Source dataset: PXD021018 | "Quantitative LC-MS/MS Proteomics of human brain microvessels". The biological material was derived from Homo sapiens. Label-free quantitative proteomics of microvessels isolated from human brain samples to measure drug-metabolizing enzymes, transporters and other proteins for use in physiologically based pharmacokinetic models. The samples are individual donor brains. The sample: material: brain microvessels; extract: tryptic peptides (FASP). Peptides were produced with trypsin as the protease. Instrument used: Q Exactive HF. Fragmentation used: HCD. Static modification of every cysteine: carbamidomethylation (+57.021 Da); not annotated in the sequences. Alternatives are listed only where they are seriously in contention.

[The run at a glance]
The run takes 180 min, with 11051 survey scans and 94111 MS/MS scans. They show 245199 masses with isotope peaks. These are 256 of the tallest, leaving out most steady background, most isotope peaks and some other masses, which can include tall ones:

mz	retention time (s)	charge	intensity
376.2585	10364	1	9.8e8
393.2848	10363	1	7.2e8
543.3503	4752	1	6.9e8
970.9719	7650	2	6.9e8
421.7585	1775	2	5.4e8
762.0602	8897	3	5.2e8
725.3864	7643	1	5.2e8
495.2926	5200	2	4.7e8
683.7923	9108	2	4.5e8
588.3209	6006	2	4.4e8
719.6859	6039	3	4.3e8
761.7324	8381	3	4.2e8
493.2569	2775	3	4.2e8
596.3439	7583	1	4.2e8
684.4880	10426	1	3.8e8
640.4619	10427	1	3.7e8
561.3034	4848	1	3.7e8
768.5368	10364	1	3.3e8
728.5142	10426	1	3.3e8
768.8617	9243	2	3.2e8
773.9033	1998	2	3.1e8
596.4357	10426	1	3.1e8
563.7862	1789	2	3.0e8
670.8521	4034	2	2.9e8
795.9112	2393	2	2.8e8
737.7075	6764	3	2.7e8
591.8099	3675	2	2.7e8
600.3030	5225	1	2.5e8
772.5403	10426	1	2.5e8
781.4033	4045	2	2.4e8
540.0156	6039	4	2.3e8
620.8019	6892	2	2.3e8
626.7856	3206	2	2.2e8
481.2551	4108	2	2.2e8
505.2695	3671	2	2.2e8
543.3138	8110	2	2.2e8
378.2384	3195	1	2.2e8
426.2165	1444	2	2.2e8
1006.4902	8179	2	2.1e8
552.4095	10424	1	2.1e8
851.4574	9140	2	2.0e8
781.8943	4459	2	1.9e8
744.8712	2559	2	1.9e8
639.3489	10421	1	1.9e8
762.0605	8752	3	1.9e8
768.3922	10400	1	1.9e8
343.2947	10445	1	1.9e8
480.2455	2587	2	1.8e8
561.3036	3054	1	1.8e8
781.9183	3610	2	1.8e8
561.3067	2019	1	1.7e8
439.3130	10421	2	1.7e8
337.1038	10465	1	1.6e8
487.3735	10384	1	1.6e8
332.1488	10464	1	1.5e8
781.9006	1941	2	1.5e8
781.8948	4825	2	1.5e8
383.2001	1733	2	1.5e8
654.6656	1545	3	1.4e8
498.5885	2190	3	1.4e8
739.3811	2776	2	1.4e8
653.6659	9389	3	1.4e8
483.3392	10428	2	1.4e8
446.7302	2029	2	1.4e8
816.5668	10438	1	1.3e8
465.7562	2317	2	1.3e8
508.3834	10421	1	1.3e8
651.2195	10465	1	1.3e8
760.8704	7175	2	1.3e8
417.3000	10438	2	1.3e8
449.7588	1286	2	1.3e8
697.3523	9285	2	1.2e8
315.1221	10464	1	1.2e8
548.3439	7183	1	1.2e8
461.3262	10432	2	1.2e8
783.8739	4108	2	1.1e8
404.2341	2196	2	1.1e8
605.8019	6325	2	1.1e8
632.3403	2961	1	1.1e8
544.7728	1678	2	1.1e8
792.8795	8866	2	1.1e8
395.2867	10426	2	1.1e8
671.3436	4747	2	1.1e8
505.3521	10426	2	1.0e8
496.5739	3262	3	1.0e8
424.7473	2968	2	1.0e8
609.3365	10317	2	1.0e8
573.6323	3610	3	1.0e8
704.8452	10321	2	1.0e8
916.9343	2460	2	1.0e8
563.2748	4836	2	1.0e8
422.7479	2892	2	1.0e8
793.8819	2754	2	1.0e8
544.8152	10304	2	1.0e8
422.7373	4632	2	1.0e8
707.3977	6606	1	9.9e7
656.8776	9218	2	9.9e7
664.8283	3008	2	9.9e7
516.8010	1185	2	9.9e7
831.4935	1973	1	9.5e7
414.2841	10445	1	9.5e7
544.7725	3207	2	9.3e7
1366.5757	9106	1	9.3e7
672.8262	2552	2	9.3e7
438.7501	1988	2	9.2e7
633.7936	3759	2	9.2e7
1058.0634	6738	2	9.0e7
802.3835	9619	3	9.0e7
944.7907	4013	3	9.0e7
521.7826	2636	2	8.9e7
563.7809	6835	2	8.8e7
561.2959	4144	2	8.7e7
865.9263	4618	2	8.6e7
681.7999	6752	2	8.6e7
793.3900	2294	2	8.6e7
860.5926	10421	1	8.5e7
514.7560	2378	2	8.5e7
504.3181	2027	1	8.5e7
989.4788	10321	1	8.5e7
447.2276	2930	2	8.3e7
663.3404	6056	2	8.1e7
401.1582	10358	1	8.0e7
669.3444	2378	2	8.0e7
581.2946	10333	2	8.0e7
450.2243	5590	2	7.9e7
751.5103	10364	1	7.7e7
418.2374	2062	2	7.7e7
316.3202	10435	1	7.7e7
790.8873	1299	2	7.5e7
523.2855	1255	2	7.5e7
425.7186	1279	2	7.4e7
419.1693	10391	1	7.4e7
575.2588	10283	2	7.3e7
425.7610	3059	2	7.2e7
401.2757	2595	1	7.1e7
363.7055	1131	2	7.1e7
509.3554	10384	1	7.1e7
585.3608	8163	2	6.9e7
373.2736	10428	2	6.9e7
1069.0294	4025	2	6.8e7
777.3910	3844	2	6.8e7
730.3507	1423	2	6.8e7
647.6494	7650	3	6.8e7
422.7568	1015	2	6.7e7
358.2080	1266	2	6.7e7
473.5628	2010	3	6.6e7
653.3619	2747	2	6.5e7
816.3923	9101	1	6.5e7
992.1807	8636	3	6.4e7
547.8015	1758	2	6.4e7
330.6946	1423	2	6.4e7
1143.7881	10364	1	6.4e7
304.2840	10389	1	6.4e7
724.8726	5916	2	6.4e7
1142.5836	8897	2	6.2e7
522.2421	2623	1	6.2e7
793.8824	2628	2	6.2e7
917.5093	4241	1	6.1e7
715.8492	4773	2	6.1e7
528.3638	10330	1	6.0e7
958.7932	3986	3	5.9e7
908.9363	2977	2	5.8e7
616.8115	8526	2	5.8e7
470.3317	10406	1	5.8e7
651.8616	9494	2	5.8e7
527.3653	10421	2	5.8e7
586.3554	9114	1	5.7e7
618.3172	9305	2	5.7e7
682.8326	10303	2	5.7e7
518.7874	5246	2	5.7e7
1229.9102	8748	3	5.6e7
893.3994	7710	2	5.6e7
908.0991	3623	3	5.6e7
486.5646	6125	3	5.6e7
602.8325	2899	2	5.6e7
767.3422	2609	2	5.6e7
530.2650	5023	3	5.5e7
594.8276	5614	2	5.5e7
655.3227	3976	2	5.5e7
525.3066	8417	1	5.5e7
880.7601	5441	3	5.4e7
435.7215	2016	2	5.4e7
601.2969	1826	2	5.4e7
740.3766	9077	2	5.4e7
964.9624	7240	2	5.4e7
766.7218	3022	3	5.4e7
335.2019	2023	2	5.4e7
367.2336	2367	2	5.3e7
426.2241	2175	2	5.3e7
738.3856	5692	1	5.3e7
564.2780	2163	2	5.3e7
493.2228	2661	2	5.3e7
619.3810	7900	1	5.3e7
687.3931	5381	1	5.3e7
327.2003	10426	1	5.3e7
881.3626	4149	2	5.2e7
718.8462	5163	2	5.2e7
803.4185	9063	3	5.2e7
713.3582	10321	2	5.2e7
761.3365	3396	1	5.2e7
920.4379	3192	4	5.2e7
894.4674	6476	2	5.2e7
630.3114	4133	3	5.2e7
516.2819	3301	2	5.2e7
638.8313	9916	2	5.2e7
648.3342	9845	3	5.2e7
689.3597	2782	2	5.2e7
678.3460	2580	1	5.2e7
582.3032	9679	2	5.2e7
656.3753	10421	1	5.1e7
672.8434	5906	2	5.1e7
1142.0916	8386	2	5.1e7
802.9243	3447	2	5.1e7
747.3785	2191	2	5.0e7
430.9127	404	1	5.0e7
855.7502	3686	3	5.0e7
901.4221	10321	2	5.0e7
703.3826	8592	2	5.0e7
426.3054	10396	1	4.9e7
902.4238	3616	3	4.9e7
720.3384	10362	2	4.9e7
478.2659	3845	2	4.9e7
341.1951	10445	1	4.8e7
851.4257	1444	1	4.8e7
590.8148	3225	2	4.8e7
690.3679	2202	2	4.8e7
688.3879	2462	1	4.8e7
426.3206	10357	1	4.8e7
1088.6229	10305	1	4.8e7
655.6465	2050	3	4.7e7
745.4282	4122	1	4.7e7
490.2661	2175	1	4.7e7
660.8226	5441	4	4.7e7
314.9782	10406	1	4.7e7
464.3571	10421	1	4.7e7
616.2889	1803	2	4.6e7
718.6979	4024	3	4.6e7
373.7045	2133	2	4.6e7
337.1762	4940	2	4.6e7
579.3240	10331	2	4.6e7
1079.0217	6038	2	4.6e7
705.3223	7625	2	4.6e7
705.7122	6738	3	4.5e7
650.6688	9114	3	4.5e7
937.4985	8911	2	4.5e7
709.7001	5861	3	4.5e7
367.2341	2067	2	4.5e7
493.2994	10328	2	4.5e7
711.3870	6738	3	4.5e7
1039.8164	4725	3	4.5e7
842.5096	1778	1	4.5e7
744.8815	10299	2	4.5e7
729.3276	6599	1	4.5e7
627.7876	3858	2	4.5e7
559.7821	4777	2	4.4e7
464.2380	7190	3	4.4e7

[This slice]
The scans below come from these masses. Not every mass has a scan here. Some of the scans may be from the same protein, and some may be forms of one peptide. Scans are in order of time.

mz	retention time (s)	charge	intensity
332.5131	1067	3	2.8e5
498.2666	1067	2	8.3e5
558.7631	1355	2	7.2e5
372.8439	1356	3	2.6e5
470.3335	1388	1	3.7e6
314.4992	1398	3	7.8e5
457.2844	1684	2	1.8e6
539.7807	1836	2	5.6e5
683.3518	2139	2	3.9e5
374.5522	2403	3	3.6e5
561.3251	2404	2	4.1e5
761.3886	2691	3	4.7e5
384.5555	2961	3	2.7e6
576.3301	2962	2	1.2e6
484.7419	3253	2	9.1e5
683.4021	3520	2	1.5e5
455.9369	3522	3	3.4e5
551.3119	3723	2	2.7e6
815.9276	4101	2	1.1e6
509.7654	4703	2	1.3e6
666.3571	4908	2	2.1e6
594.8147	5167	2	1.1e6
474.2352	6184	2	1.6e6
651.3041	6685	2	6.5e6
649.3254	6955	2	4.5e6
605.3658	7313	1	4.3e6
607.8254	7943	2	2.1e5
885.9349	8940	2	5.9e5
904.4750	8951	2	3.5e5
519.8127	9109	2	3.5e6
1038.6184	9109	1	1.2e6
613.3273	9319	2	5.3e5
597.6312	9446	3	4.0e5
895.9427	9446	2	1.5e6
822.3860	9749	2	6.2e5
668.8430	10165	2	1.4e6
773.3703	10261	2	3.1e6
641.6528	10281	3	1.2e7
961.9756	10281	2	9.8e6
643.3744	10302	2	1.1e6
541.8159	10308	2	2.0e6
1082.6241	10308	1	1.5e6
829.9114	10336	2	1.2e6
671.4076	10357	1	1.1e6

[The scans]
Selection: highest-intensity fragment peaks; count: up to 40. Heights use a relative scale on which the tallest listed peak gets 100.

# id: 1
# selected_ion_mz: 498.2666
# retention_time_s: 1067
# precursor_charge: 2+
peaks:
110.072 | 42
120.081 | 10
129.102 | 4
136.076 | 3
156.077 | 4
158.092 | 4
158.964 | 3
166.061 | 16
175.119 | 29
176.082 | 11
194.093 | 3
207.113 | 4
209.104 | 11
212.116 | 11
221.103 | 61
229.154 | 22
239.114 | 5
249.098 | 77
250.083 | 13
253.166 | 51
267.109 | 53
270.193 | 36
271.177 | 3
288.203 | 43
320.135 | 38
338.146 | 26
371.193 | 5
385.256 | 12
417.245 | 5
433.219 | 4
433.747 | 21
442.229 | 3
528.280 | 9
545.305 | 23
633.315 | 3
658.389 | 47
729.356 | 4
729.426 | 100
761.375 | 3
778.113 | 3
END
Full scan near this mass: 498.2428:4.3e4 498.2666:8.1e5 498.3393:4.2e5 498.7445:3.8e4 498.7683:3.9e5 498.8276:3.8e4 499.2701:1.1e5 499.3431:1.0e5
Ranking:
1. EHALQELR (99%)
Identified fragments: H immonium = 110.072 | y1-17 = 158.092 | y1 = 175.119 | internal-HA = 209.104 | a2 = 239.114 | b2-18 = 249.098 | b2 = 267.109 | y2-18 = 270.193 | y2-17 = 271.177 | y2 = 288.203 | b3-18 = 320.135 | b3 = 338.146 | internal-LQE = 371.193 | y3 = 417.245 | b4-18 = 433.219 | y7^2 = 433.747 | internal-ALQE = 442.229 | y4-17 = 528.280 | y4 = 545.305 | y5 = 658.389 | y6 = 729.426

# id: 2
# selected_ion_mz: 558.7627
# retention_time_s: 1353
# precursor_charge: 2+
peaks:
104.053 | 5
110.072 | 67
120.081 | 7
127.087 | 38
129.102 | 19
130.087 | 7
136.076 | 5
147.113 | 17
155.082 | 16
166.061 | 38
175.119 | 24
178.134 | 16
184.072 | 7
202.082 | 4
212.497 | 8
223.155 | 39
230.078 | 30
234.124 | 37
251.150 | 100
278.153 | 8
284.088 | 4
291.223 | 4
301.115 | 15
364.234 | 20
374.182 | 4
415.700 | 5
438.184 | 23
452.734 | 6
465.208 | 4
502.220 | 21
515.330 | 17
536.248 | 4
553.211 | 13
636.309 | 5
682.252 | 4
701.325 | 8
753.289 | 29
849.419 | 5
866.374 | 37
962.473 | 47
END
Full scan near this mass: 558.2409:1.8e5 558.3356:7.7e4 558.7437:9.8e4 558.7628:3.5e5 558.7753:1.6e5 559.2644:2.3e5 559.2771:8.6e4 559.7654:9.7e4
Ranking:
1. LHLAEDCMK (99%)
Identified fragments: M immonium = 104.053 | H immonium = 110.072 | y1-18 = 129.102 | y1-17 = 130.087 | y1 = 147.113 | a2 = 223.155 | b2 = 251.150 | y2 = 278.153 | b3 = 364.234 | y3 = 438.184 | y8^2 = 502.220 | y4 = 553.211 | y5 = 682.252 | y6 = 753.289 | y7 = 866.374

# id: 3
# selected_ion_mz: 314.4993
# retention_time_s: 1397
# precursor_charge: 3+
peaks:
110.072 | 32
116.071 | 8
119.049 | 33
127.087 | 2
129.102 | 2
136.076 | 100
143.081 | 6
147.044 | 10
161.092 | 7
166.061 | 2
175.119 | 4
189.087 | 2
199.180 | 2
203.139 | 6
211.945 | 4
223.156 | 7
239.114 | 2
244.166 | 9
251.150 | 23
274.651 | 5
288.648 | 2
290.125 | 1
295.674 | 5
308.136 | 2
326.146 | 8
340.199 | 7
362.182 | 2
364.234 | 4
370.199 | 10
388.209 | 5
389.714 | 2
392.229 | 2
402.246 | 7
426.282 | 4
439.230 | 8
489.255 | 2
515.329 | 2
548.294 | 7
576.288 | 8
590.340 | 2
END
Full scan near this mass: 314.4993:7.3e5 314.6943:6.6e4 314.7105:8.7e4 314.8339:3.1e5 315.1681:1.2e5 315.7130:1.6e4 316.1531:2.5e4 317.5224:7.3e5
Ranking:
1. YSTHLHLA (60%)
Identified fragments: H immonium = 110.072 | Y immonium = 136.076 | internal-ST-28 = 161.092 | internal-ST = 189.087 | y2 = 203.139 | internal-HL-28 = 223.156 | internal-TH = 239.114 | internal-HL = 251.150 | y5^2 = 295.674 | internal-STH-18 = 308.136 | internal-STH = 326.146 | y3 = 340.199 | internal-LHL = 364.234 | internal-HLH = 388.209 | y7^2 = 389.714 | internal-STHL = 439.230 | internal-THLH = 489.255 | y5 = 590.340

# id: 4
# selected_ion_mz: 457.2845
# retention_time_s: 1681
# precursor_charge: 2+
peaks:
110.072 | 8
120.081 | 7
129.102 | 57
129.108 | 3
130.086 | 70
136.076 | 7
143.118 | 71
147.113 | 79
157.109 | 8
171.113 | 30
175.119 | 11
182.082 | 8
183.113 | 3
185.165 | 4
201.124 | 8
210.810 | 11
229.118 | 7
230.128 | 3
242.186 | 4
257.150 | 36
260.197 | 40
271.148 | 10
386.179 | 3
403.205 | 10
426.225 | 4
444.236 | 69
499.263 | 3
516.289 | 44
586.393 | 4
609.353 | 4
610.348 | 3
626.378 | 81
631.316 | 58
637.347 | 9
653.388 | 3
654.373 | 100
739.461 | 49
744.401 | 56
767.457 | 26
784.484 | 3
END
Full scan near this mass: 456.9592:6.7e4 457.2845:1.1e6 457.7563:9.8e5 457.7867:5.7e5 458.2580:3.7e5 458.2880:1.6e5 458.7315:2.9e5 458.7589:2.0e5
Ranking:
1. RWTPIIK (95%)
Identified fragments: y1-18 = 129.102 | y1-17 = 130.086 | y1 = 147.113 | y2-18 = 242.186 | y2 = 260.197 | b4^2 = 271.148 | b3-18 = 426.225 | b3 = 444.236 | a5 = 626.378 | b5-17 = 637.347 | b5 = 654.373 | a6 = 739.461 | b6 = 767.457

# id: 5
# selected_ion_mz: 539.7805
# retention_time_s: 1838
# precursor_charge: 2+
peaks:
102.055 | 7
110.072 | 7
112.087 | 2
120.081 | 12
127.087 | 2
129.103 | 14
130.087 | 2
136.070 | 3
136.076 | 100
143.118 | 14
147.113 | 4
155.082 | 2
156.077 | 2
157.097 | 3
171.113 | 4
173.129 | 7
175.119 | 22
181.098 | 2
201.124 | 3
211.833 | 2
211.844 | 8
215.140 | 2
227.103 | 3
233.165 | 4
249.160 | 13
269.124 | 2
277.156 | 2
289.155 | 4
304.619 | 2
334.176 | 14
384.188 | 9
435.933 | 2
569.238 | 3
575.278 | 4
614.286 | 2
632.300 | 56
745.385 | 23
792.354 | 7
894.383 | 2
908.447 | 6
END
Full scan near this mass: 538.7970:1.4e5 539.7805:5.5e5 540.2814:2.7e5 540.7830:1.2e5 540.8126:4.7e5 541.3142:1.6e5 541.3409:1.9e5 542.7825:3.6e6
Ranking:
1. GLYIGSSPER (99%)
Identified fragments: E immonium = 102.055 | R-17 immonium = 112.087 | Y immonium = 136.076 | a2 = 143.118 | b2 = 171.113 | y1 = 175.119 | internal-PE = 227.103 | internal-LY-28 = 249.160 | internal-LY = 277.156 | b3 = 334.176 | y3-17 = 384.188 | y5 = 575.278 | y6-18 = 614.286 | y6 = 632.300 | y7 = 745.385 | y8 = 908.447

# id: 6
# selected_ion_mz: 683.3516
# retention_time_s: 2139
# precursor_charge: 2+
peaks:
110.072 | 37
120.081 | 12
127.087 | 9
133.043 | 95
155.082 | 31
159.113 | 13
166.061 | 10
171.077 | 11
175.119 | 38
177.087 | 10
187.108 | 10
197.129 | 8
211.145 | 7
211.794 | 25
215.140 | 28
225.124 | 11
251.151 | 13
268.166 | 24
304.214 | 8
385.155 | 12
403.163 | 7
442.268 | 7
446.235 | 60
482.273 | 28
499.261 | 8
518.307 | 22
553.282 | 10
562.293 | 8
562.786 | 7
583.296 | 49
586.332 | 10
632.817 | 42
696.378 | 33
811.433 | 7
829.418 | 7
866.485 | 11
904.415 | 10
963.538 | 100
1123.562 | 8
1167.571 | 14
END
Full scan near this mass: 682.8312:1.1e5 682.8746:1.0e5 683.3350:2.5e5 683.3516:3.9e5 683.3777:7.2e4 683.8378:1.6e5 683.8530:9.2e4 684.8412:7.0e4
Ranking:
1. ELCPGLLHPSSR (99%)
Identified fragments: H immonium = 110.072 | internal-PG-28 = 127.087 | C(cam) immonium = 133.043 | internal-PG = 155.082 | y1 = 175.119 | a2 = 215.140 | b2-18 = 225.124 | internal-LH = 251.151 | internal-PGL = 268.166 | b3-18 = 385.155 | b3 = 403.163 | y4 = 446.235 | y9^2 = 482.273 | internal-PGLLH = 518.307 | y10-18^2 = 553.282 | y10^2 = 562.293 | y5 = 583.296 | y6 = 696.378 | y8 = 866.485 | y9 = 963.538 | y10 = 1123.562

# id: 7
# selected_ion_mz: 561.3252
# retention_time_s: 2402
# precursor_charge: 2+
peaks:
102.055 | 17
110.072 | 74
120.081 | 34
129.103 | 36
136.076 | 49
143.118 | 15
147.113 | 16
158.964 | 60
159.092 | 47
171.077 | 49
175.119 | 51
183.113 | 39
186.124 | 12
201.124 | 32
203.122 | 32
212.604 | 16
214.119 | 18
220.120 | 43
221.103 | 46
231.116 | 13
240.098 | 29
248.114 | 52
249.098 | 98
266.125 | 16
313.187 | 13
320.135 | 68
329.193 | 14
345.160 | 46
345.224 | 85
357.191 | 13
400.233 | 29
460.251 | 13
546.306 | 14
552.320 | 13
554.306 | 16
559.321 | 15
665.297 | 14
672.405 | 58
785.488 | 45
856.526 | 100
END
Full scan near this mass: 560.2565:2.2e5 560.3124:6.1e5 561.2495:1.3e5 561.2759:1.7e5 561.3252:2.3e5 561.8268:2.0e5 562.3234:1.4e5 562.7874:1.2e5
Ranking:
1. QHAILVDLGR (99%)
Identified fragments: H immonium = 110.072 | y1 = 175.119 | b2-18 = 248.114 | b2-17 = 249.098 | b2 = 266.125 | b3-17 = 320.135 | y3 = 345.224 | y4 = 460.251 | b5-17 = 546.306 | prec-18^2 = 552.320 | y5 = 559.321 | y6 = 672.405 | y7 = 785.488 | y8 = 856.526

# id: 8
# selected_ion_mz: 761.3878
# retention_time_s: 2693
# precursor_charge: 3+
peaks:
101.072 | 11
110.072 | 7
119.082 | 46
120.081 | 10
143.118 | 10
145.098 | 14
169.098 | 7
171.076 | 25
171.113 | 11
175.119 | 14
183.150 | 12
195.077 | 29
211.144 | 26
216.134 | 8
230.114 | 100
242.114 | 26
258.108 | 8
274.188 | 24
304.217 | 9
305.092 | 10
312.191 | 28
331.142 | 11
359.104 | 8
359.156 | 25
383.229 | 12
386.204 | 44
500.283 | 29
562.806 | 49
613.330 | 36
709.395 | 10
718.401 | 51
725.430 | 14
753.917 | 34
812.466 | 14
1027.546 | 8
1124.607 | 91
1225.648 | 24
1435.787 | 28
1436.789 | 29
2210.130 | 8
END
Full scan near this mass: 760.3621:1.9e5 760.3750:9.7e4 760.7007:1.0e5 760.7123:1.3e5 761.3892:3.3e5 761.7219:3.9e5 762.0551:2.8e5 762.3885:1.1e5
Ranking:
1. TQESCGIAPLTPSQSPKPEVR (99%)
Identified fragments: Q immonium = 101.072 | internal-GI-28 = 143.118 | internal-AP = 169.098 | internal-GI = 171.113 | y1 = 175.119 | internal-PL-28 = 183.150 | internal-PL = 211.144 | b2 = 230.114 | internal-QE = 258.108 | y2 = 274.188 | internal-SCG = 305.092 | internal-PLT = 312.191 | internal-CGI = 331.142 | b3 = 359.156 | internal-APLT = 383.229 | y3-17 = 386.204 | y4 = 500.283 | y10^2 = 562.806 | y11^2 = 613.330 | y13-18^2 = 709.395 | y13^2 = 718.401 | y6 = 725.430 | y14^2 = 753.917 | y7 = 812.466 | y9 = 1027.546 | y10 = 1124.607 | y11 = 1225.648 | y13 = 1435.787 | y13+i = 1436.789

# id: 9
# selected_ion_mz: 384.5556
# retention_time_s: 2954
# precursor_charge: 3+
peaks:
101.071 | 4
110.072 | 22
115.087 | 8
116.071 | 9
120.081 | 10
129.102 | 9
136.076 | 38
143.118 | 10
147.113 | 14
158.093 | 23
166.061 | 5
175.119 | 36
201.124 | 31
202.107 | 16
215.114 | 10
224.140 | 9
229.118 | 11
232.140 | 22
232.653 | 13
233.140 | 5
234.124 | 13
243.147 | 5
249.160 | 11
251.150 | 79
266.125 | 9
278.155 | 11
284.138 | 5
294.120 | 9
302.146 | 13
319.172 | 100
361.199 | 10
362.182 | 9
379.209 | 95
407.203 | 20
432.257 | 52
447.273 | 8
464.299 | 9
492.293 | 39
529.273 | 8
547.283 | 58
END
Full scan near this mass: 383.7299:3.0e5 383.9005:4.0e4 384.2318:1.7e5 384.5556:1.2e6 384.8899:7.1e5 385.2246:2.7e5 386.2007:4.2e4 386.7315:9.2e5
Ranking:
1. LHQLLDLSGR (99%)
Identified fragments: Q immonium = 101.071 | H immonium = 110.072 | y1-17 = 158.093 | y1 = 175.119 | internal-LS = 201.124 | y2-17 = 215.114 | internal-LD = 229.118 | y2 = 232.140 | b2-18 = 233.140 | b2 = 251.150 | internal-HQ = 266.125 | y3-17 = 302.146 | y3 = 319.172 | b3-18 = 361.199 | b3-17 = 362.182 | b3 = 379.209 | y4 = 432.257 | a4 = 464.299 | b4 = 492.293 | y5-18 = 529.273 | y5 = 547.283

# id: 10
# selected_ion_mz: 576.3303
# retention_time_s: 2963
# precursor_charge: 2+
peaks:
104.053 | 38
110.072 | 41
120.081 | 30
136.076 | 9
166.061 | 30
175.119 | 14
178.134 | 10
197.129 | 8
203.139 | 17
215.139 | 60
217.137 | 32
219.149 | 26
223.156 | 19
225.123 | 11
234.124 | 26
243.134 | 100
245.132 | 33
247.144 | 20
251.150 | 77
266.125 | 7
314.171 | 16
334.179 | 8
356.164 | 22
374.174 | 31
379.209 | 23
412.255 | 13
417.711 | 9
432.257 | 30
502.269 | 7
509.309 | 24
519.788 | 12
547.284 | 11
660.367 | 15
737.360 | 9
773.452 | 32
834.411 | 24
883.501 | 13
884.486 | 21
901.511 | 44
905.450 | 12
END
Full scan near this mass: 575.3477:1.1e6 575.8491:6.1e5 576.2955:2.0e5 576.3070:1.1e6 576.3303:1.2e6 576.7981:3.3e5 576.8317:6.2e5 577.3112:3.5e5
The same neutral mass as scan 9, at another charge and at about the same time. The peaks in common include scan 9's b2, b3, y1, y4 and y5.
Ranking:
1. LHQLLDLSGR (99%)
Identified fragments: H immonium = 110.072 | y1 = 175.119 | a2 = 223.156 | b2 = 251.150 | b3 = 379.209 | y4 = 432.257 | y9^2 = 519.788 | y5 = 547.284 | y6 = 660.367 | y7 = 773.452 | y8-18 = 883.501 | y8-17 = 884.486 | y8 = 901.511

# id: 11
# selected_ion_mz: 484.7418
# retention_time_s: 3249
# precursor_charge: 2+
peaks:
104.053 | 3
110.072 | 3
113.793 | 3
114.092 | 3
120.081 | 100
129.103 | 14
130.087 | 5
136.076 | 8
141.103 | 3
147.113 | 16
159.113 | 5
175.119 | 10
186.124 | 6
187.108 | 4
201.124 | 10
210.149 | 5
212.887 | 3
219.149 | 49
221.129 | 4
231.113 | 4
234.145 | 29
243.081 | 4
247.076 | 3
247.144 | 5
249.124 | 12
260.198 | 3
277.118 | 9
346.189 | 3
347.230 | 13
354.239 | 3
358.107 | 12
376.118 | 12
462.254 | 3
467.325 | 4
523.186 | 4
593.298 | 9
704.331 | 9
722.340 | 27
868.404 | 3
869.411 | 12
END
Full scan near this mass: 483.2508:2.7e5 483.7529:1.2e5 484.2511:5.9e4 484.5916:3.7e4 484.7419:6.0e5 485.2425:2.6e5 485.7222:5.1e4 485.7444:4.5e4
Ranking:
1. VFEMDISK (99%)
Identified fragments: M immonium = 104.053 | F immonium = 120.081 | y1-18 = 129.103 | y1-17 = 130.087 | y1 = 147.113 | internal-IS = 201.124 | a2 = 219.149 | y2 = 234.145 | internal-MD = 247.076 | b2 = 247.144 | internal-FE-28 = 249.124 | internal-FE = 277.118 | y3 = 347.230 | internal-EMD-18 = 358.107 | internal-EMD = 376.118 | y4 = 462.254 | internal-FEMD = 523.186 | y5 = 593.298 | y6-18 = 704.331 | y6 = 722.340 | y7 = 869.411

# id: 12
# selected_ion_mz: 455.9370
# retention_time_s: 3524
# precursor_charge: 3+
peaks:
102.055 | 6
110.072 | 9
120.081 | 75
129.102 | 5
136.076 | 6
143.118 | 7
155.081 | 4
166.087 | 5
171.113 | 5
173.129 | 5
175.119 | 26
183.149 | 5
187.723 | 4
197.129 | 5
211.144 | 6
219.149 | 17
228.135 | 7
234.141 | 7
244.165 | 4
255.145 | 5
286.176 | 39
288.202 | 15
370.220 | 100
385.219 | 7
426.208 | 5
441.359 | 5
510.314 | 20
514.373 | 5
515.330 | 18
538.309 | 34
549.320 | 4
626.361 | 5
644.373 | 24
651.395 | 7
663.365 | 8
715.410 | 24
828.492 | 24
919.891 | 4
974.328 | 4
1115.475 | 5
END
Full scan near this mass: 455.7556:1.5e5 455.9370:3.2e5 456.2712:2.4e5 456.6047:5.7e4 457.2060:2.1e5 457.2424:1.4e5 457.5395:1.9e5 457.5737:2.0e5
Ranking:
1. RVNPALAELNLR (99%)
Identified fragments: E immonium = 102.055 | b2-17^2 = 120.081 | y1 = 175.119 | internal-LN = 228.135 | b4^2 = 234.141 | y2 = 288.202 | b3 = 370.220 | y3-17 = 385.219 | a5 = 510.314 | y4 = 515.330 | b5 = 538.309 | y5-18 = 626.361 | y5 = 644.373 | b6 = 651.395 | y6 = 715.410 | y7 = 828.492

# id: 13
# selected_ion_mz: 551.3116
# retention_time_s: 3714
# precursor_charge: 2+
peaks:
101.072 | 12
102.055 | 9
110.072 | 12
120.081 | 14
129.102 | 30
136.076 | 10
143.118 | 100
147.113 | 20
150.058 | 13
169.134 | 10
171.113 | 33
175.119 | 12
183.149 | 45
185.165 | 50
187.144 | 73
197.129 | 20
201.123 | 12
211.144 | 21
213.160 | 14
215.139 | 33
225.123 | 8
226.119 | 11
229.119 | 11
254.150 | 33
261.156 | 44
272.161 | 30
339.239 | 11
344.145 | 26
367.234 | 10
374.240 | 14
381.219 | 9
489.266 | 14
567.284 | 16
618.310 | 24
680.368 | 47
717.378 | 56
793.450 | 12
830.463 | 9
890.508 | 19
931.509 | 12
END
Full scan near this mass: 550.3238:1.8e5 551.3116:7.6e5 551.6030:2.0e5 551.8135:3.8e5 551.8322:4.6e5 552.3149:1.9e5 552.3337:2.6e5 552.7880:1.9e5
Ranking:
1. GITIVEDINK (99%)
Identified fragments: E immonium = 102.055 | y1-18 = 129.102 | a2 = 143.118 | y1 = 147.113 | b2 = 171.113 | internal-IV-28 = 185.165 | internal-IT-28 = 187.144 | internal-IT-18 = 197.129 | internal-VE-28 = 201.123 | internal-IV = 213.160 | internal-IT = 215.139 | internal-VE = 229.119 | b3-18 = 254.150 | y2 = 261.156 | b3 = 272.161 | internal-VED = 344.145 | b4-18 = 367.234 | y3 = 374.240 | y4 = 489.266 | y5 = 618.310 | y6 = 717.378 | y7 = 830.463 | y8 = 931.509

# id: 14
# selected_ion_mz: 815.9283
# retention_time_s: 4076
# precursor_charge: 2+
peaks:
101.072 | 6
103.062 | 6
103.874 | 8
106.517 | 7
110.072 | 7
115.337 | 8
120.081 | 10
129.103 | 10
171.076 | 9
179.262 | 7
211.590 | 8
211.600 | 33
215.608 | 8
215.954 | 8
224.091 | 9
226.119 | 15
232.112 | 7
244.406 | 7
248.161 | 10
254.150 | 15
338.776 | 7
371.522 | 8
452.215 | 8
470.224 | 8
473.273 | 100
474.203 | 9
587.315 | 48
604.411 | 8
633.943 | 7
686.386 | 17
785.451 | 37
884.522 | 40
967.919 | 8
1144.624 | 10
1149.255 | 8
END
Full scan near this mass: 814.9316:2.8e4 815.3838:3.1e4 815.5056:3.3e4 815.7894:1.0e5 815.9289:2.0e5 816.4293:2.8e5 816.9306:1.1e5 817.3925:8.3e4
Ranking:
1. GTLTDCVVVVNPQTK (90%)
Identified fragments: Q immonium = 101.072 | y1-18 = 129.103 | internal-PQ = 226.119 | y2 = 248.161 | b3-18 = 254.150 | b5-18 = 470.224 | y4 = 473.273 | internal-DCVV = 474.203 | y5 = 587.315 | y6 = 686.386 | y7 = 785.451 | y8 = 884.522

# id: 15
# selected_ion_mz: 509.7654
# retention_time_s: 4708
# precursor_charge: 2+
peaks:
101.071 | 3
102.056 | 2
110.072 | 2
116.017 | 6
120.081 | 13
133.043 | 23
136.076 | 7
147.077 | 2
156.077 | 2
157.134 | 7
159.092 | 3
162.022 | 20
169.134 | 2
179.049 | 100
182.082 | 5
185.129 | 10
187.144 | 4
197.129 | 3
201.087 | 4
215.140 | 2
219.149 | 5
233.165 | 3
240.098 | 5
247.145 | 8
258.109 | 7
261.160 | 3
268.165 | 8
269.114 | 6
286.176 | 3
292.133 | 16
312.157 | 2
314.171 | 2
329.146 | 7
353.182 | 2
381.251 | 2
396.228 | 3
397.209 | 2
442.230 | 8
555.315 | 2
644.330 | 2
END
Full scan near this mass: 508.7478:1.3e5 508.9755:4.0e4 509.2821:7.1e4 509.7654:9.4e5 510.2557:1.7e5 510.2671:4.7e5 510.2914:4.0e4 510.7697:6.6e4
Ranking:
1. LAEQIATLC (99%)
Identified fragments: Q immonium = 101.071 | E immonium = 102.056 | C(cam) immonium = 133.043 | a2 = 157.134 | y1 = 179.049 | b2 = 185.129 | internal-TL-28 = 187.144 | internal-TL-18 = 197.129 | internal-AE = 201.087 | internal-TL = 215.140 | internal-EQ-18 = 240.098 | internal-EQ = 258.109 | a3 = 286.176 | y2 = 292.133 | b3 = 314.171 | internal-AEQ = 329.146 | b4 = 442.230 | b5 = 555.315

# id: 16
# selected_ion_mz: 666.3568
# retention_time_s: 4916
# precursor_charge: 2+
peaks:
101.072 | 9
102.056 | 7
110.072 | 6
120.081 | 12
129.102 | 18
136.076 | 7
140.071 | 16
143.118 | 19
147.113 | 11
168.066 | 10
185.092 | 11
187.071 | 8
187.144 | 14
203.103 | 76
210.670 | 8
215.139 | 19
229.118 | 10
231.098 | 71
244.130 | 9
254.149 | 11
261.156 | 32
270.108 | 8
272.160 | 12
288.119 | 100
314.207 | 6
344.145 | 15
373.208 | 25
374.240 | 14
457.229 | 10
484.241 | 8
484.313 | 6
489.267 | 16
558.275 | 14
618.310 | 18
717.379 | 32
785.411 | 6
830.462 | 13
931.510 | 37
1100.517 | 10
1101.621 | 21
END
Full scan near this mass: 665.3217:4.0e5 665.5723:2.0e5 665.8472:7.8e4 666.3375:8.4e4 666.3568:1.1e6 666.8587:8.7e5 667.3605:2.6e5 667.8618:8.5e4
Against scan 13, the neutral mass is about 230.09 Da heavier. Shared peaks include that scan's y1, y2, y3, y4, y5, y6, y7 and y8.
Ranking:
1. TEGITIVEDINK (99%)
Identified fragments: E immonium = 102.056 | y1-18 = 129.102 | y1 = 147.113 | internal-EG = 187.071 | internal-IT-28 = 187.144 | a2 = 203.103 | internal-IT = 215.139 | internal-VE = 229.118 | b2 = 231.098 | y2-17 = 244.130 | internal-GIT-18 = 254.149 | y2 = 261.156 | b3-18 = 270.108 | internal-GIT = 272.160 | b3 = 288.119 | internal-TIV = 314.207 | internal-VED = 344.145 | y3 = 374.240 | internal-IVED = 457.229 | b5-18 = 484.241 | y4 = 489.267 | y5 = 618.310 | y6 = 717.379 | y7 = 830.462 | y8 = 931.510 | y10 = 1101.621

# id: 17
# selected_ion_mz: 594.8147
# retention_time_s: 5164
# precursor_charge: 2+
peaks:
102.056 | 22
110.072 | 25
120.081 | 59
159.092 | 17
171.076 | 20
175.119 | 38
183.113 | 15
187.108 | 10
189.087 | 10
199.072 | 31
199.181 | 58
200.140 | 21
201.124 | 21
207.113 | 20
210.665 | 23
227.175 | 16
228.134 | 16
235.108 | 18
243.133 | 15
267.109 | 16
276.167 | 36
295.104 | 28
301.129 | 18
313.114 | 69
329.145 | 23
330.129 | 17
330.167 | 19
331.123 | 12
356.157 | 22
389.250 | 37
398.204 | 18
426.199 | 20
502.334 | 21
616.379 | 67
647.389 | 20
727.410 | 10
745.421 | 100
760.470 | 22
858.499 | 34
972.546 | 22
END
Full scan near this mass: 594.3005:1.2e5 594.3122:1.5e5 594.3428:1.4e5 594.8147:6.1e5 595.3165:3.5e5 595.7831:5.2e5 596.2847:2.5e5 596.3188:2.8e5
Ranking:
1. ESNLENLLTR (99%)
Identified fragments: a1 = 102.056 | y1 = 175.119 | a2 = 189.087 | b2-18 = 199.072 | internal-LL-28 = 199.181 | internal-NL-28 = 200.140 | internal-LL = 227.175 | internal-NL = 228.134 | internal-LE = 243.133 | y2 = 276.167 | b3-18 = 313.114 | b3 = 331.123 | y3 = 389.250 | b4-18 = 426.199 | y4 = 502.334 | y5 = 616.379 | y6-18 = 727.410 | y6 = 745.421 | y7 = 858.499 | y8 = 972.546

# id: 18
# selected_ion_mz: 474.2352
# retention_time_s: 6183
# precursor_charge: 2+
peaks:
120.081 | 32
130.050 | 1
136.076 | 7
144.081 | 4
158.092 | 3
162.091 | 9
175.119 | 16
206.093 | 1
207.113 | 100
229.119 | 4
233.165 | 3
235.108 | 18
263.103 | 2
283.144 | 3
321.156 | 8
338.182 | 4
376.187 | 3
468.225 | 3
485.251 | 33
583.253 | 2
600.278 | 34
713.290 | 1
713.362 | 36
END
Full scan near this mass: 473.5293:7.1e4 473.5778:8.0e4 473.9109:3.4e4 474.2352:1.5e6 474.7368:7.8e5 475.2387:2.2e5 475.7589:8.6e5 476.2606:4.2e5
Ranking:
1. SFIDFYR (99%)
Identified fragments: F immonium = 120.081 | Y immonium = 136.076 | y1-17 = 158.092 | y1 = 175.119 | a2 = 207.113 | internal-ID = 229.119 | b2 = 235.108 | internal-DF = 263.103 | y2-17 = 321.156 | y2 = 338.182 | internal-FID = 376.187 | y3-17 = 468.225 | y3 = 485.251 | y4-17 = 583.253 | y4 = 600.278 | y5 = 713.362

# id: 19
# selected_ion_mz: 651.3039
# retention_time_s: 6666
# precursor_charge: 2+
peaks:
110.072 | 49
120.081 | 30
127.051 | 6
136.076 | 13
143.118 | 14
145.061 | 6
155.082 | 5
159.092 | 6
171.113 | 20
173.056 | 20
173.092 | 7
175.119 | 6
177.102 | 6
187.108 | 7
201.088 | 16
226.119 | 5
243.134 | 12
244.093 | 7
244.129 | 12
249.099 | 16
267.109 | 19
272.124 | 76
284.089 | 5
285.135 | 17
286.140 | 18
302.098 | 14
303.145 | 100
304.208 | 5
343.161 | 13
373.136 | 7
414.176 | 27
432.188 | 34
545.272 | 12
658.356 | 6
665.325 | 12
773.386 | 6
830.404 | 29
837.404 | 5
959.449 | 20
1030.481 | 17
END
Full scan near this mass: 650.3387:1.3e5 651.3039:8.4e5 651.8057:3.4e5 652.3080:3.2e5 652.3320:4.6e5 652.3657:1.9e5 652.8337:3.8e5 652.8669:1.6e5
Ranking:
1. GDVAEGDLIEHF (99%)
Identified fragments: H immonium = 110.072 | F immonium = 120.081 | internal-VA-28 = 143.118 | a2 = 145.061 | internal-VA = 171.113 | b2 = 173.056 | internal-AE-28 = 173.092 | internal-AE = 201.088 | internal-IE = 243.134 | a3 = 244.129 | internal-EH-18 = 249.099 | internal-EH = 267.109 | b3 = 272.124 | internal-EGD-18 = 284.089 | y2-18 = 285.135 | internal-DVA = 286.140 | internal-EGD = 302.098 | y2 = 303.145 | b4 = 343.161 | internal-AEGD = 373.136 | y3-18 = 414.176 | y3 = 432.188 | y4 = 545.272 | y5 = 658.356 | y6 = 773.386 | y7 = 830.404 | y8 = 959.449 | y9 = 1030.481

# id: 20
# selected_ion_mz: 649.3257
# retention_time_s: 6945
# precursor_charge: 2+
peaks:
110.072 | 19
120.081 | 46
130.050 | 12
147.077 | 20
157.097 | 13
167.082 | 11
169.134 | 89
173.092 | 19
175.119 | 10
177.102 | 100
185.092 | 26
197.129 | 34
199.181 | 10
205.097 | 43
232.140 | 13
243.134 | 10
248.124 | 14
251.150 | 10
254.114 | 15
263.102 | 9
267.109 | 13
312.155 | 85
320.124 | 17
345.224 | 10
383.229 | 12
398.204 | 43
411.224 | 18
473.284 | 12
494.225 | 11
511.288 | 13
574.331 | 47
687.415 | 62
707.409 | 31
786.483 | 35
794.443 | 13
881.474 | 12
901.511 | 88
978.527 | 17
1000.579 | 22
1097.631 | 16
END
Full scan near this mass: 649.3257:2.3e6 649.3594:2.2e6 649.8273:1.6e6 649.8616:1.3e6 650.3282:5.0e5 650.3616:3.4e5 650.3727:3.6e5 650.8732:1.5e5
Ranking:
1. GFDPSSPVLHEL (99%)
Identified fragments: H immonium = 110.072 | F immonium = 120.081 | a2 = 177.102 | b2 = 205.097 | y2-18 = 243.134 | b3 = 320.124 | y3 = 398.204 | y4 = 511.288 | y6 = 707.409 | y7 = 794.443 | y8 = 881.474 | y9 = 978.527

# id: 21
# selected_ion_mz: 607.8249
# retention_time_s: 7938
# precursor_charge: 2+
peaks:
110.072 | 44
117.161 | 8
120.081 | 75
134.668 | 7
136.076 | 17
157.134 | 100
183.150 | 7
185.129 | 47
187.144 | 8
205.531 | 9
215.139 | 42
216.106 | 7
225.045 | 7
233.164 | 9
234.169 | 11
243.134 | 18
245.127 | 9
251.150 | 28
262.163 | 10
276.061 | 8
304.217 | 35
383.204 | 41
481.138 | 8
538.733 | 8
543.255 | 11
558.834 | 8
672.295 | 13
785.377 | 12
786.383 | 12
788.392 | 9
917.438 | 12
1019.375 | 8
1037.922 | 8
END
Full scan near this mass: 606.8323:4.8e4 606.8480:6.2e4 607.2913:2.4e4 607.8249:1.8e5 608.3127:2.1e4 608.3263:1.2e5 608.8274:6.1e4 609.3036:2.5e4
Ranking:
1. AIIEEYLHLN (75%)
Identified fragments: H immonium = 110.072 | Y immonium = 136.076 | a2 = 157.134 | b2 = 185.129 | internal-IE-28 = 215.139 | internal-IE = 243.134 | internal-LH = 251.150 | y3 = 383.204 | internal-EYLH = 543.255 | y6 = 788.392 | y7 = 917.438

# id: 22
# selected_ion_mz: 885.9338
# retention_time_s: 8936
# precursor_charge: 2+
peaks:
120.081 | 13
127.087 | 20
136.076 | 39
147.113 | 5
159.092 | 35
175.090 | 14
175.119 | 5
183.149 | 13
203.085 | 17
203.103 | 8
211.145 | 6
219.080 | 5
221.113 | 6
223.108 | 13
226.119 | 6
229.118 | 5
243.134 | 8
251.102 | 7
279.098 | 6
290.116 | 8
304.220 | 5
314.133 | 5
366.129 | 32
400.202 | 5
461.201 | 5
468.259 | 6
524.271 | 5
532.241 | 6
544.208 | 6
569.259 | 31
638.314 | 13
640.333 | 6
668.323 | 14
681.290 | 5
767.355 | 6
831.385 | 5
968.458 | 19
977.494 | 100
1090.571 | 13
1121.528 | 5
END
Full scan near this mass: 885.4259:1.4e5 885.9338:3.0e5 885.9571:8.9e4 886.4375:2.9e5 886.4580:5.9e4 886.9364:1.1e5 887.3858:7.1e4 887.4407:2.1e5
Ranking:
1. AMSYDLLPIENDVYK (99%)
Identified fragments: Y immonium = 136.076 | y1 = 147.113 | a2 = 175.090 | internal-LP-28 = 183.149 | b2 = 203.085 | internal-LP = 211.145 | internal-MS = 219.080 | internal-SY-28 = 223.108 | internal-DL = 229.118 | internal-IE = 243.134 | internal-SY = 251.102 | internal-YD = 279.098 | b3 = 290.116 | internal-SYD = 366.129 | y4 = 524.271 | internal-PIEND = 569.259 | y5 = 638.314 | internal-PIENDV = 668.323 | b6 = 681.290 | y6 = 767.355 | y8 = 977.494 | y9 = 1090.571

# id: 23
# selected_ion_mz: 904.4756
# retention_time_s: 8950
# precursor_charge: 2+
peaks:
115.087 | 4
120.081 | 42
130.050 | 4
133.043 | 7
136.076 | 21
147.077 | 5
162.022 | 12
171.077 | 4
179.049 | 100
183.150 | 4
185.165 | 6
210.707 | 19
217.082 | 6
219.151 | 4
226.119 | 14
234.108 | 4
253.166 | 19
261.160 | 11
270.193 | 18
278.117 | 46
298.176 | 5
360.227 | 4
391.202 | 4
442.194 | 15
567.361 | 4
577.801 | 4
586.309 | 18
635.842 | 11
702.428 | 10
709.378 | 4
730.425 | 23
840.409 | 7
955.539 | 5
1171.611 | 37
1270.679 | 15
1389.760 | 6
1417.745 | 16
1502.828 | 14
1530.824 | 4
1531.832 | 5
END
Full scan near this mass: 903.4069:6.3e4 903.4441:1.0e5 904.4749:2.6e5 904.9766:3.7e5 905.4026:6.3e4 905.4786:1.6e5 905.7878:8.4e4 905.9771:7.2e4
Ranking:
1. LRPLSYPQTDVFLVC (99%)
Identified fragments: F immonium = 120.081 | C(cam) immonium = 133.043 | Y immonium = 136.076 | y1 = 179.049 | internal-TD = 217.082 | internal-PQ = 226.119 | b2-17 = 253.166 | internal-FL = 261.160 | b2 = 270.193 | y2 = 278.117 | internal-PLS = 298.176 | internal-VFL = 360.227 | y3 = 391.202 | internal-PQTD = 442.194 | b5 = 567.361 | b10-17^2 = 577.801 | b10^2 = 586.309 | b11^2 = 635.842 | a6 = 702.428 | b12^2 = 709.378 | b6 = 730.425 | b8 = 955.539 | b10 = 1171.611 | b11 = 1270.679 | a12 = 1389.760 | b12 = 1417.745 | a13 = 1502.828 | b13 = 1530.824 | b13+i = 1531.832

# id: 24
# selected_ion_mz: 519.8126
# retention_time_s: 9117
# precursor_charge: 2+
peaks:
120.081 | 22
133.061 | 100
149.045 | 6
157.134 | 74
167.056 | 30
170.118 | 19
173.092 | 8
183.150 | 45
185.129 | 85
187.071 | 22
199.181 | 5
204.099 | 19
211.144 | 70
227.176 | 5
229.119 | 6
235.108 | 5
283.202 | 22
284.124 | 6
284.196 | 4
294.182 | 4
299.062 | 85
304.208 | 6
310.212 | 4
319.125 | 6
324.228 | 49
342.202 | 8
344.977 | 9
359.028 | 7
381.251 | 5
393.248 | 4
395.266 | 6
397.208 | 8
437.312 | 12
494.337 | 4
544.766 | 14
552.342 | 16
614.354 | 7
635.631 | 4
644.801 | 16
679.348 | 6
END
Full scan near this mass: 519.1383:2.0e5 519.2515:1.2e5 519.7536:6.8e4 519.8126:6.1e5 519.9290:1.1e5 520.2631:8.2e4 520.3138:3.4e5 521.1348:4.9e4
Ranking:
1. AIVPILLDAN (99%)
Identified fragments: y1 = 133.061 | a2 = 157.134 | b2 = 185.129 | y2-17 = 187.071 | y2 = 204.099 | b3 = 284.196 | internal-IVP = 310.212 | y3 = 319.125 | internal-PIL = 324.228 | internal-LLD = 342.202 | b4 = 381.251 | internal-PILL = 437.312 | b5 = 494.337 | internal-PILLD = 552.342

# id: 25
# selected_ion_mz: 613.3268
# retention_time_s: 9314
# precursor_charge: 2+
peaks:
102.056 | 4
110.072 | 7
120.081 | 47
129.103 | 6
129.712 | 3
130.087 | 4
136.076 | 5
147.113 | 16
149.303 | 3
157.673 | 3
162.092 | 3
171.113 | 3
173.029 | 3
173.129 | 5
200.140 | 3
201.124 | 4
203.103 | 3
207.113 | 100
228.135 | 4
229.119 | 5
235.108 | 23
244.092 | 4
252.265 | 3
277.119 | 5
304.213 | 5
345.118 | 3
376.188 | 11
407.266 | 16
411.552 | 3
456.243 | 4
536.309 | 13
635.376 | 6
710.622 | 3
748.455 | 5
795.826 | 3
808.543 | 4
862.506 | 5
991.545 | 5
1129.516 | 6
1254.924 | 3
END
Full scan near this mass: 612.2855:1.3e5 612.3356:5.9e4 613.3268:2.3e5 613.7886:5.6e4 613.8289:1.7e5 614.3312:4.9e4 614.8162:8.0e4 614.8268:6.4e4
Ranking:
1. SFENIVEFLK (99%)
Identified fragments: E immonium = 102.056 | F immonium = 120.081 | y1-18 = 129.103 | y1-17 = 130.087 | y1 = 147.113 | internal-NI-28 = 200.140 | internal-VE-28 = 201.124 | a2 = 207.113 | internal-NI = 228.135 | internal-VE = 229.119 | b2 = 235.108 | internal-EN = 244.092 | internal-FE = 277.119 | internal-VEF = 376.188 | y3 = 407.266 | internal-ENIV = 456.243 | y4 = 536.309 | y5 = 635.376 | y6 = 748.455 | y7 = 862.506 | y8 = 991.545

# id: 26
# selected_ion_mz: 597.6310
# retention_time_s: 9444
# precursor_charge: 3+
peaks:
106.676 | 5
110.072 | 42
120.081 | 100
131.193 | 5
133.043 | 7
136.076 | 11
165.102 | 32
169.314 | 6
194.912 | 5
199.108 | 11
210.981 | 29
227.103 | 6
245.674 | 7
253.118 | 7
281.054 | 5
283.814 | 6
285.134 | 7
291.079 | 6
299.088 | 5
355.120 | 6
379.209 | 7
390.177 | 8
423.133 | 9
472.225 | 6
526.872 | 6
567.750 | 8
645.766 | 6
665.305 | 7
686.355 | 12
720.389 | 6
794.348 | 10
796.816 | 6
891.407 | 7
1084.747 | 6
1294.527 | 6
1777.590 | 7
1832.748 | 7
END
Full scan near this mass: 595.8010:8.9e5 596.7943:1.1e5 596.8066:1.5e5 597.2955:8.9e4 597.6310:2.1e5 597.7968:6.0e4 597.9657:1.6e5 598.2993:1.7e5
Ranking:
1. TPTCLLLTPEGAFHSF (90%)
Identified fragments: H immonium = 110.072 | F immonium = 120.081 | C(cam) immonium = 133.043 | b2 = 199.108 | internal-PE = 227.103 | y2 = 253.118 | internal-FH = 285.134 | y3 = 390.177 | internal-PTCL = 472.225 | y6 = 665.305 | b6 = 686.355 | y7 = 794.348 | y8 = 891.407

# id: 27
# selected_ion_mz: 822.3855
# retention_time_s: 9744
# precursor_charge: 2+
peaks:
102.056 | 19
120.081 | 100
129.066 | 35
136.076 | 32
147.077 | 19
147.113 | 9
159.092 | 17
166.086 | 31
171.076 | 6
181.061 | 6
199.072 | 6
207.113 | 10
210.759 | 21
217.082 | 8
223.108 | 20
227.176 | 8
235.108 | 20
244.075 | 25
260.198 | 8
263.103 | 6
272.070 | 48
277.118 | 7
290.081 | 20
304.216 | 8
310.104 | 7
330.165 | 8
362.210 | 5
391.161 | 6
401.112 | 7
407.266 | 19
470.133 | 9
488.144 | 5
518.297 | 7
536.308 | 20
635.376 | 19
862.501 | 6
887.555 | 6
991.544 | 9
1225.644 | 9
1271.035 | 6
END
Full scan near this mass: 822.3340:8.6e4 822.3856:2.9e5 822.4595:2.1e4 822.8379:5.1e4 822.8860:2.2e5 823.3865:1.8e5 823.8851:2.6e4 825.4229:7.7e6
Compared with scan 25, this peptide measures about 418.12 Da heavier. Shared peaks include scan 25's y1, y3, y4, y5, y7 and y8.
Ranking:
1. ECESFENIVEFLK (99%)
Identified fragments: a1 = 102.056 | F immonium = 120.081 | y1 = 147.113 | internal-ES-18 = 199.072 | internal-SF-28 = 207.113 | internal-ES = 217.082 | internal-SF = 235.108 | y2 = 260.198 | b2-18 = 272.070 | internal-FE = 277.118 | b2 = 290.081 | internal-FEN = 391.161 | b3-18 = 401.112 | y3 = 407.266 | b4-18 = 488.144 | y4-18 = 518.297 | y4 = 536.308 | y5 = 635.376 | y7 = 862.501 | y8 = 991.544 | y10 = 1225.644

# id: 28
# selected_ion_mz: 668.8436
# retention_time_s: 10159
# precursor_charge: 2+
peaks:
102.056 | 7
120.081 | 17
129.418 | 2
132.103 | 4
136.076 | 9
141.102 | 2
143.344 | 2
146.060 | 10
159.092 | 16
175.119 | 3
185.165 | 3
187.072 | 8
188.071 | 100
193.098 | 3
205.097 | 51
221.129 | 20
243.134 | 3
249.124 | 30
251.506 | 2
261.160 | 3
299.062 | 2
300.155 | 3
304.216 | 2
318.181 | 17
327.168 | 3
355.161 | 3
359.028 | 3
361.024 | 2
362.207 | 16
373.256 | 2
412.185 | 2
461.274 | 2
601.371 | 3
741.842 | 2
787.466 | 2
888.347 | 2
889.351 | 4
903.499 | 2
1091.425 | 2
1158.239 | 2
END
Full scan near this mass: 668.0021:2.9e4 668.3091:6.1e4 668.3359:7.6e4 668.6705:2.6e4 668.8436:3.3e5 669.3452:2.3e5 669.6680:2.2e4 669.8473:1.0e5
Ranking:
1. TFLVESGVGELW (80%)
Identified fragments: E immonium = 102.056 | F immonium = 120.081 | W immonium = 159.092 | internal-GE = 187.072 | y1 = 205.097 | a2 = 221.129 | internal-EL = 243.134 | b2 = 249.124 | internal-FL = 261.160 | internal-GEL = 300.155 | y2 = 318.181 | b3 = 362.207 | b4 = 461.274

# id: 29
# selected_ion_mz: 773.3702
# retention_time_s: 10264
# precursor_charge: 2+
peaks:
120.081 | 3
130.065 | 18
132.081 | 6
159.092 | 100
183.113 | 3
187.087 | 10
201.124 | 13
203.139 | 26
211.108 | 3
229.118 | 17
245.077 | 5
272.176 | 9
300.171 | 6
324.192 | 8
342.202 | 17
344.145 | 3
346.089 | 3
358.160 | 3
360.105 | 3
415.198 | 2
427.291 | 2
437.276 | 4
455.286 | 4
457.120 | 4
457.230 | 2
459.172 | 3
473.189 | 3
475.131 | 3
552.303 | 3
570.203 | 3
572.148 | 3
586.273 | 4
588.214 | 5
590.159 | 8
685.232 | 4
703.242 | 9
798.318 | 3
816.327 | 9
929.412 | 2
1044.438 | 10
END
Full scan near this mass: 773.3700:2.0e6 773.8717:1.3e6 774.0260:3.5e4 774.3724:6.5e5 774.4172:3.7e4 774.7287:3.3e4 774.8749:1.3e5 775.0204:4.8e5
Ranking:
1. EVLLDEDDDLWIA (99%)
Identified fragments: W immonium = 159.092 | a2 = 201.124 | y2 = 203.139 | b2-18 = 211.108 | b2 = 229.118 | internal-DE = 245.077 | internal-LW-28 = 272.176 | internal-LW = 300.171 | b3-18 = 324.192 | b3 = 342.202 | internal-DDL = 344.145 | internal-DDD = 346.089 | internal-LDE = 358.160 | internal-DED = 360.105 | internal-DLW = 415.198 | a4 = 427.291 | b4-18 = 437.276 | b4 = 455.286 | internal-DDDL = 459.172 | internal-LDED = 473.189 | internal-DEDD = 475.131 | b5-18 = 552.303 | b8 = 929.412 | b9 = 1044.438

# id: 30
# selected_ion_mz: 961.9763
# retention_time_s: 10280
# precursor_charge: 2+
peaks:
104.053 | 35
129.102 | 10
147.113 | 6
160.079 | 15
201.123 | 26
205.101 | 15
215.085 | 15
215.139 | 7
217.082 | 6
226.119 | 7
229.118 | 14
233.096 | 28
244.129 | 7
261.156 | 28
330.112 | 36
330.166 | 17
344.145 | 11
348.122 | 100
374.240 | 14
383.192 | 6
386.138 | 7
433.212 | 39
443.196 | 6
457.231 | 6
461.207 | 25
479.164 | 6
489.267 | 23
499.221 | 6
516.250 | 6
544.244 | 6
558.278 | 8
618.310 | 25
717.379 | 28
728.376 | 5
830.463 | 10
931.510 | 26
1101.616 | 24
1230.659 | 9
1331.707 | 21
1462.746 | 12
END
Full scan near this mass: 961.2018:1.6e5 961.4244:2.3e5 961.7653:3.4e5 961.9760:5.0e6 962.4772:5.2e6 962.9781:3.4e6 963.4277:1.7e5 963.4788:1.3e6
Compared with scan 16, this peptide measures about 591.24 Da heavier. Recurring here: that scan's y2, y3, y4, y5, y6, y7, y8 and y10.
Ranking:
1. MTDIMTEGITIVEDINK (99%)
Identified fragments: M immonium = 104.053 | y1-18 = 129.102 | y1 = 147.113 | internal-DI-28 = 201.123 | a2 = 205.101 | b2-18 = 215.085 | internal-IT = 215.139 | internal-TD = 217.082 | internal-DI = 229.118 | b2 = 233.096 | y2-17 = 244.129 | y2 = 261.156 | b3-18 = 330.112 | internal-TDI = 330.166 | internal-VED = 344.145 | b3 = 348.122 | y3 = 374.240 | a4 = 433.212 | b4-18 = 443.196 | internal-IVED = 457.231 | b4 = 461.207 | y4 = 489.267 | y5 = 618.310 | y6 = 717.379 | y7 = 830.463 | y8 = 931.510 | y10 = 1101.616 | y11 = 1230.659 | y12 = 1331.707 | y13 = 1462.746

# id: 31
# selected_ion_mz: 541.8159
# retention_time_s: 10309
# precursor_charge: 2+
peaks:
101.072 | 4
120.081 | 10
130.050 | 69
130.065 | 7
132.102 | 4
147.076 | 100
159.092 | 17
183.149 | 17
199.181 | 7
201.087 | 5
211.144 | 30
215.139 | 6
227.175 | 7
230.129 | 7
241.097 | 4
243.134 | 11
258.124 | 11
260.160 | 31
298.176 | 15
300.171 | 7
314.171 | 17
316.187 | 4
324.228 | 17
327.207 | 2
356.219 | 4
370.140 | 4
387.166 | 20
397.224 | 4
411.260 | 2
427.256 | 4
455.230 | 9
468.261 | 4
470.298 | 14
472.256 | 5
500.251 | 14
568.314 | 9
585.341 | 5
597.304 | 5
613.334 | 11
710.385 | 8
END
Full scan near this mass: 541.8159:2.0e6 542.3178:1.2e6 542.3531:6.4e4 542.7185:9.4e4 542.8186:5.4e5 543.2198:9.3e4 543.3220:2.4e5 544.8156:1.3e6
Ranking:
1. WAELLPLLQ (99%)
Identified fragments: Q immonium = 101.072 | y1-17 = 130.050 | y1 = 147.076 | W immonium = 159.092 | internal-LP-28 = 183.149 | internal-LL-28 = 199.181 | internal-AE = 201.087 | internal-LP = 211.144 | internal-LL = 227.175 | a2 = 230.129 | y2-17 = 243.134 | b2 = 258.124 | y2 = 260.160 | internal-AEL = 314.171 | internal-LLP = 324.228 | y3-17 = 356.219 | b3 = 387.166 | internal-AELL = 427.256 | y4 = 470.298 | a4 = 472.256 | b4 = 500.251 | a5 = 585.341 | b5 = 613.334 | b6 = 710.385

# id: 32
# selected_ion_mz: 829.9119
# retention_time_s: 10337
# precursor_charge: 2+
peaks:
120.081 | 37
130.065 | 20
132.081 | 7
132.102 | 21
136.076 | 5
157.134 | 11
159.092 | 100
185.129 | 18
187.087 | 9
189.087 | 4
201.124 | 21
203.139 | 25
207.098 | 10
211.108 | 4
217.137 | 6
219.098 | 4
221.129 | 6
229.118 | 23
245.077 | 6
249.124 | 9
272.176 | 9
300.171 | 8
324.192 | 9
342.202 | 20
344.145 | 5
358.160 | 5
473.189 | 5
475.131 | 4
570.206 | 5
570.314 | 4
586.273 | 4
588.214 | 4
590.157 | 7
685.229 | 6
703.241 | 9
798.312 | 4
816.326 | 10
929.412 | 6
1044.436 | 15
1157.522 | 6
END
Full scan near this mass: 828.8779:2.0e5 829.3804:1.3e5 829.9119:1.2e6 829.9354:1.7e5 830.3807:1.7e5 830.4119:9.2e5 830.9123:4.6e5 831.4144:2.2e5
Relative to scan 29, this peptide measures about 113.08 Da heavier. Shared peaks include scan 29's b2, b3, b8 and b9.
Ranking:
1. EVLLDEDDDLWIAL (99%)
Identified fragments: y1 = 132.102 | W immonium = 159.092 | y2-18 = 185.129 | a2 = 201.124 | y2 = 203.139 | b2-18 = 211.108 | b2 = 229.118 | internal-DE = 245.077 | internal-LW-28 = 272.176 | internal-LW = 300.171 | b3-18 = 324.192 | b3 = 342.202 | internal-DDL = 344.145 | internal-LDE = 358.160 | internal-LDED = 473.189 | internal-DEDD = 475.131 | b5 = 570.314 | b8 = 929.412 | b9 = 1044.436 | b10 = 1157.522

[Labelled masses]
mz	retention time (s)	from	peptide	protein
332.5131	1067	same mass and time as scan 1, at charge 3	EHALQELR	HSPA12B
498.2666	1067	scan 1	EHALQELR	HSPA12B
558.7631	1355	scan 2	LHLAEDCMK	STXBP1
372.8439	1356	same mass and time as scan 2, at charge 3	LHLAEDCMK	STXBP1
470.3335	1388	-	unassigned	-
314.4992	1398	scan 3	YSTHLHLA (uncertain)	STXBP1 (or a close relative), if the peptide is right
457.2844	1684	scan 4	RWTPIIK	STXBP1
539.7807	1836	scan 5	GLYIGSSPER	HSPA12B
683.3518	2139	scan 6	ELCPGLLHPSSR	RNH1
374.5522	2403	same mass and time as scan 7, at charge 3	QHAILVDLGR	TBC1D4
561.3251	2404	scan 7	QHAILVDLGR	TBC1D4
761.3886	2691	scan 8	TQESCGIAPLTPSQSPKPEVR	HSPA12B
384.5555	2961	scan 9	LHQLLDLSGR	HSPA12B
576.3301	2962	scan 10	LHQLLDLSGR	HSPA12B
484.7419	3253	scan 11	VFEMDISK	TBC1D4
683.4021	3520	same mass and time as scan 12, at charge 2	RVNPALAELNLR	RNH1
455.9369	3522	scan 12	RVNPALAELNLR	RNH1
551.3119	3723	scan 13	GITIVEDINK	STXBP1 (or a close relative)
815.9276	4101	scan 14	GTLTDCVVVVNPQTK	HNRNPA0
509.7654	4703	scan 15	LAEQIATLC	STXBP1
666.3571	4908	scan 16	TEGITIVEDINK	STXBP1
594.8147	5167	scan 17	ESNLENLLTR	TBC1D4
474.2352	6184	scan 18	SFIDFYR	HSPA12B
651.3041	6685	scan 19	GDVAEGDLIEHF	HNRNPA0
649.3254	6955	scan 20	GFDPSSPVLHEL	STXBP1
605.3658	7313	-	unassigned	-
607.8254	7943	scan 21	AIIEEYLHLN (uncertain)	EIF4G1, if the peptide is right
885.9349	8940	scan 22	AMSYDLLPIENDVYK	STXBP1
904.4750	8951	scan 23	LRPLSYPQTDVFLVC	CDC42
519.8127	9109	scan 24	AIVPILLDAN	STXBP1
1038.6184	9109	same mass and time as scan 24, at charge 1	AIVPILLDAN	STXBP1
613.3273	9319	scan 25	SFENIVEFLK	TBC1D4
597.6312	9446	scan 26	TPTCLLLTPEGAFHSF	HSPA12B
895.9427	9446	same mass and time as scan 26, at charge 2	TPTCLLLTPEGAFHSF	HSPA12B
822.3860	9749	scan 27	ECESFENIVEFLK	TBC1D4
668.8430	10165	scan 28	TFLVESGVGELW (uncertain)	HSPA12B, if the peptide is right
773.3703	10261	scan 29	EVLLDEDDDLWIA	STXBP1
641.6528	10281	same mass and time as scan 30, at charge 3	MTDIMTEGITIVEDINK	STXBP1
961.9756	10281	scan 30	MTDIMTEGITIVEDINK	STXBP1
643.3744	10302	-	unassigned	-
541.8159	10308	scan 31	WAELLPLLQ	RNH1
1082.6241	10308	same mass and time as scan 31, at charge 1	WAELLPLLQ	RNH1
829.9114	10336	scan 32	EVLLDEDDDLWIAL	STXBP1
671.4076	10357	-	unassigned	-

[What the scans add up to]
- Scans 1, 5, 8, 9, 10, 18 and 26: 6 peptides of Heat shock 70 kDa protein 12B (HSPA12B, Q96MM6). These scans cover residues 11-20, 32-52, 103-118, 182-189, 255-264 and 413-419 of its 686 residues. Scan 28 may belong here too.
- Scans 2, 4, 13, 15, 16, 20, 22, 24, 29, 30 and 32: 11 peptides of Syntaxin-binding protein 1 (STXBP1, P61764). These scans cover residues 47-63, 172-180, 236-247, 251-265, 278-291, 348-356, 389-398 and 477-483 of its 594 residues. 1 of the peptides could also come from a close relative. Scan 3 may belong here too.
- Scans 6, 12 and 31: 3 peptides of Ribonuclease inhibitor (RNH1, P13489). These scans cover residues 20-28, 53-64 and 246-257 of its 461 residues.
- Scans 7, 11, 17, 25 and 27: 5 peptides of TBC1 domain family member 4 (TBC1D4, O60343). These scans cover residues 963-972, 1133-1145, 1163-1170 and 1231-1240 of its 1298 residues.
- Scans 14 and 19: 2 peptides of Heterogeneous nuclear ribonucleoprotein A0 (HNRNPA0, Q13151). These scans cover residues 31-45 and 107-118 of its 305 residues.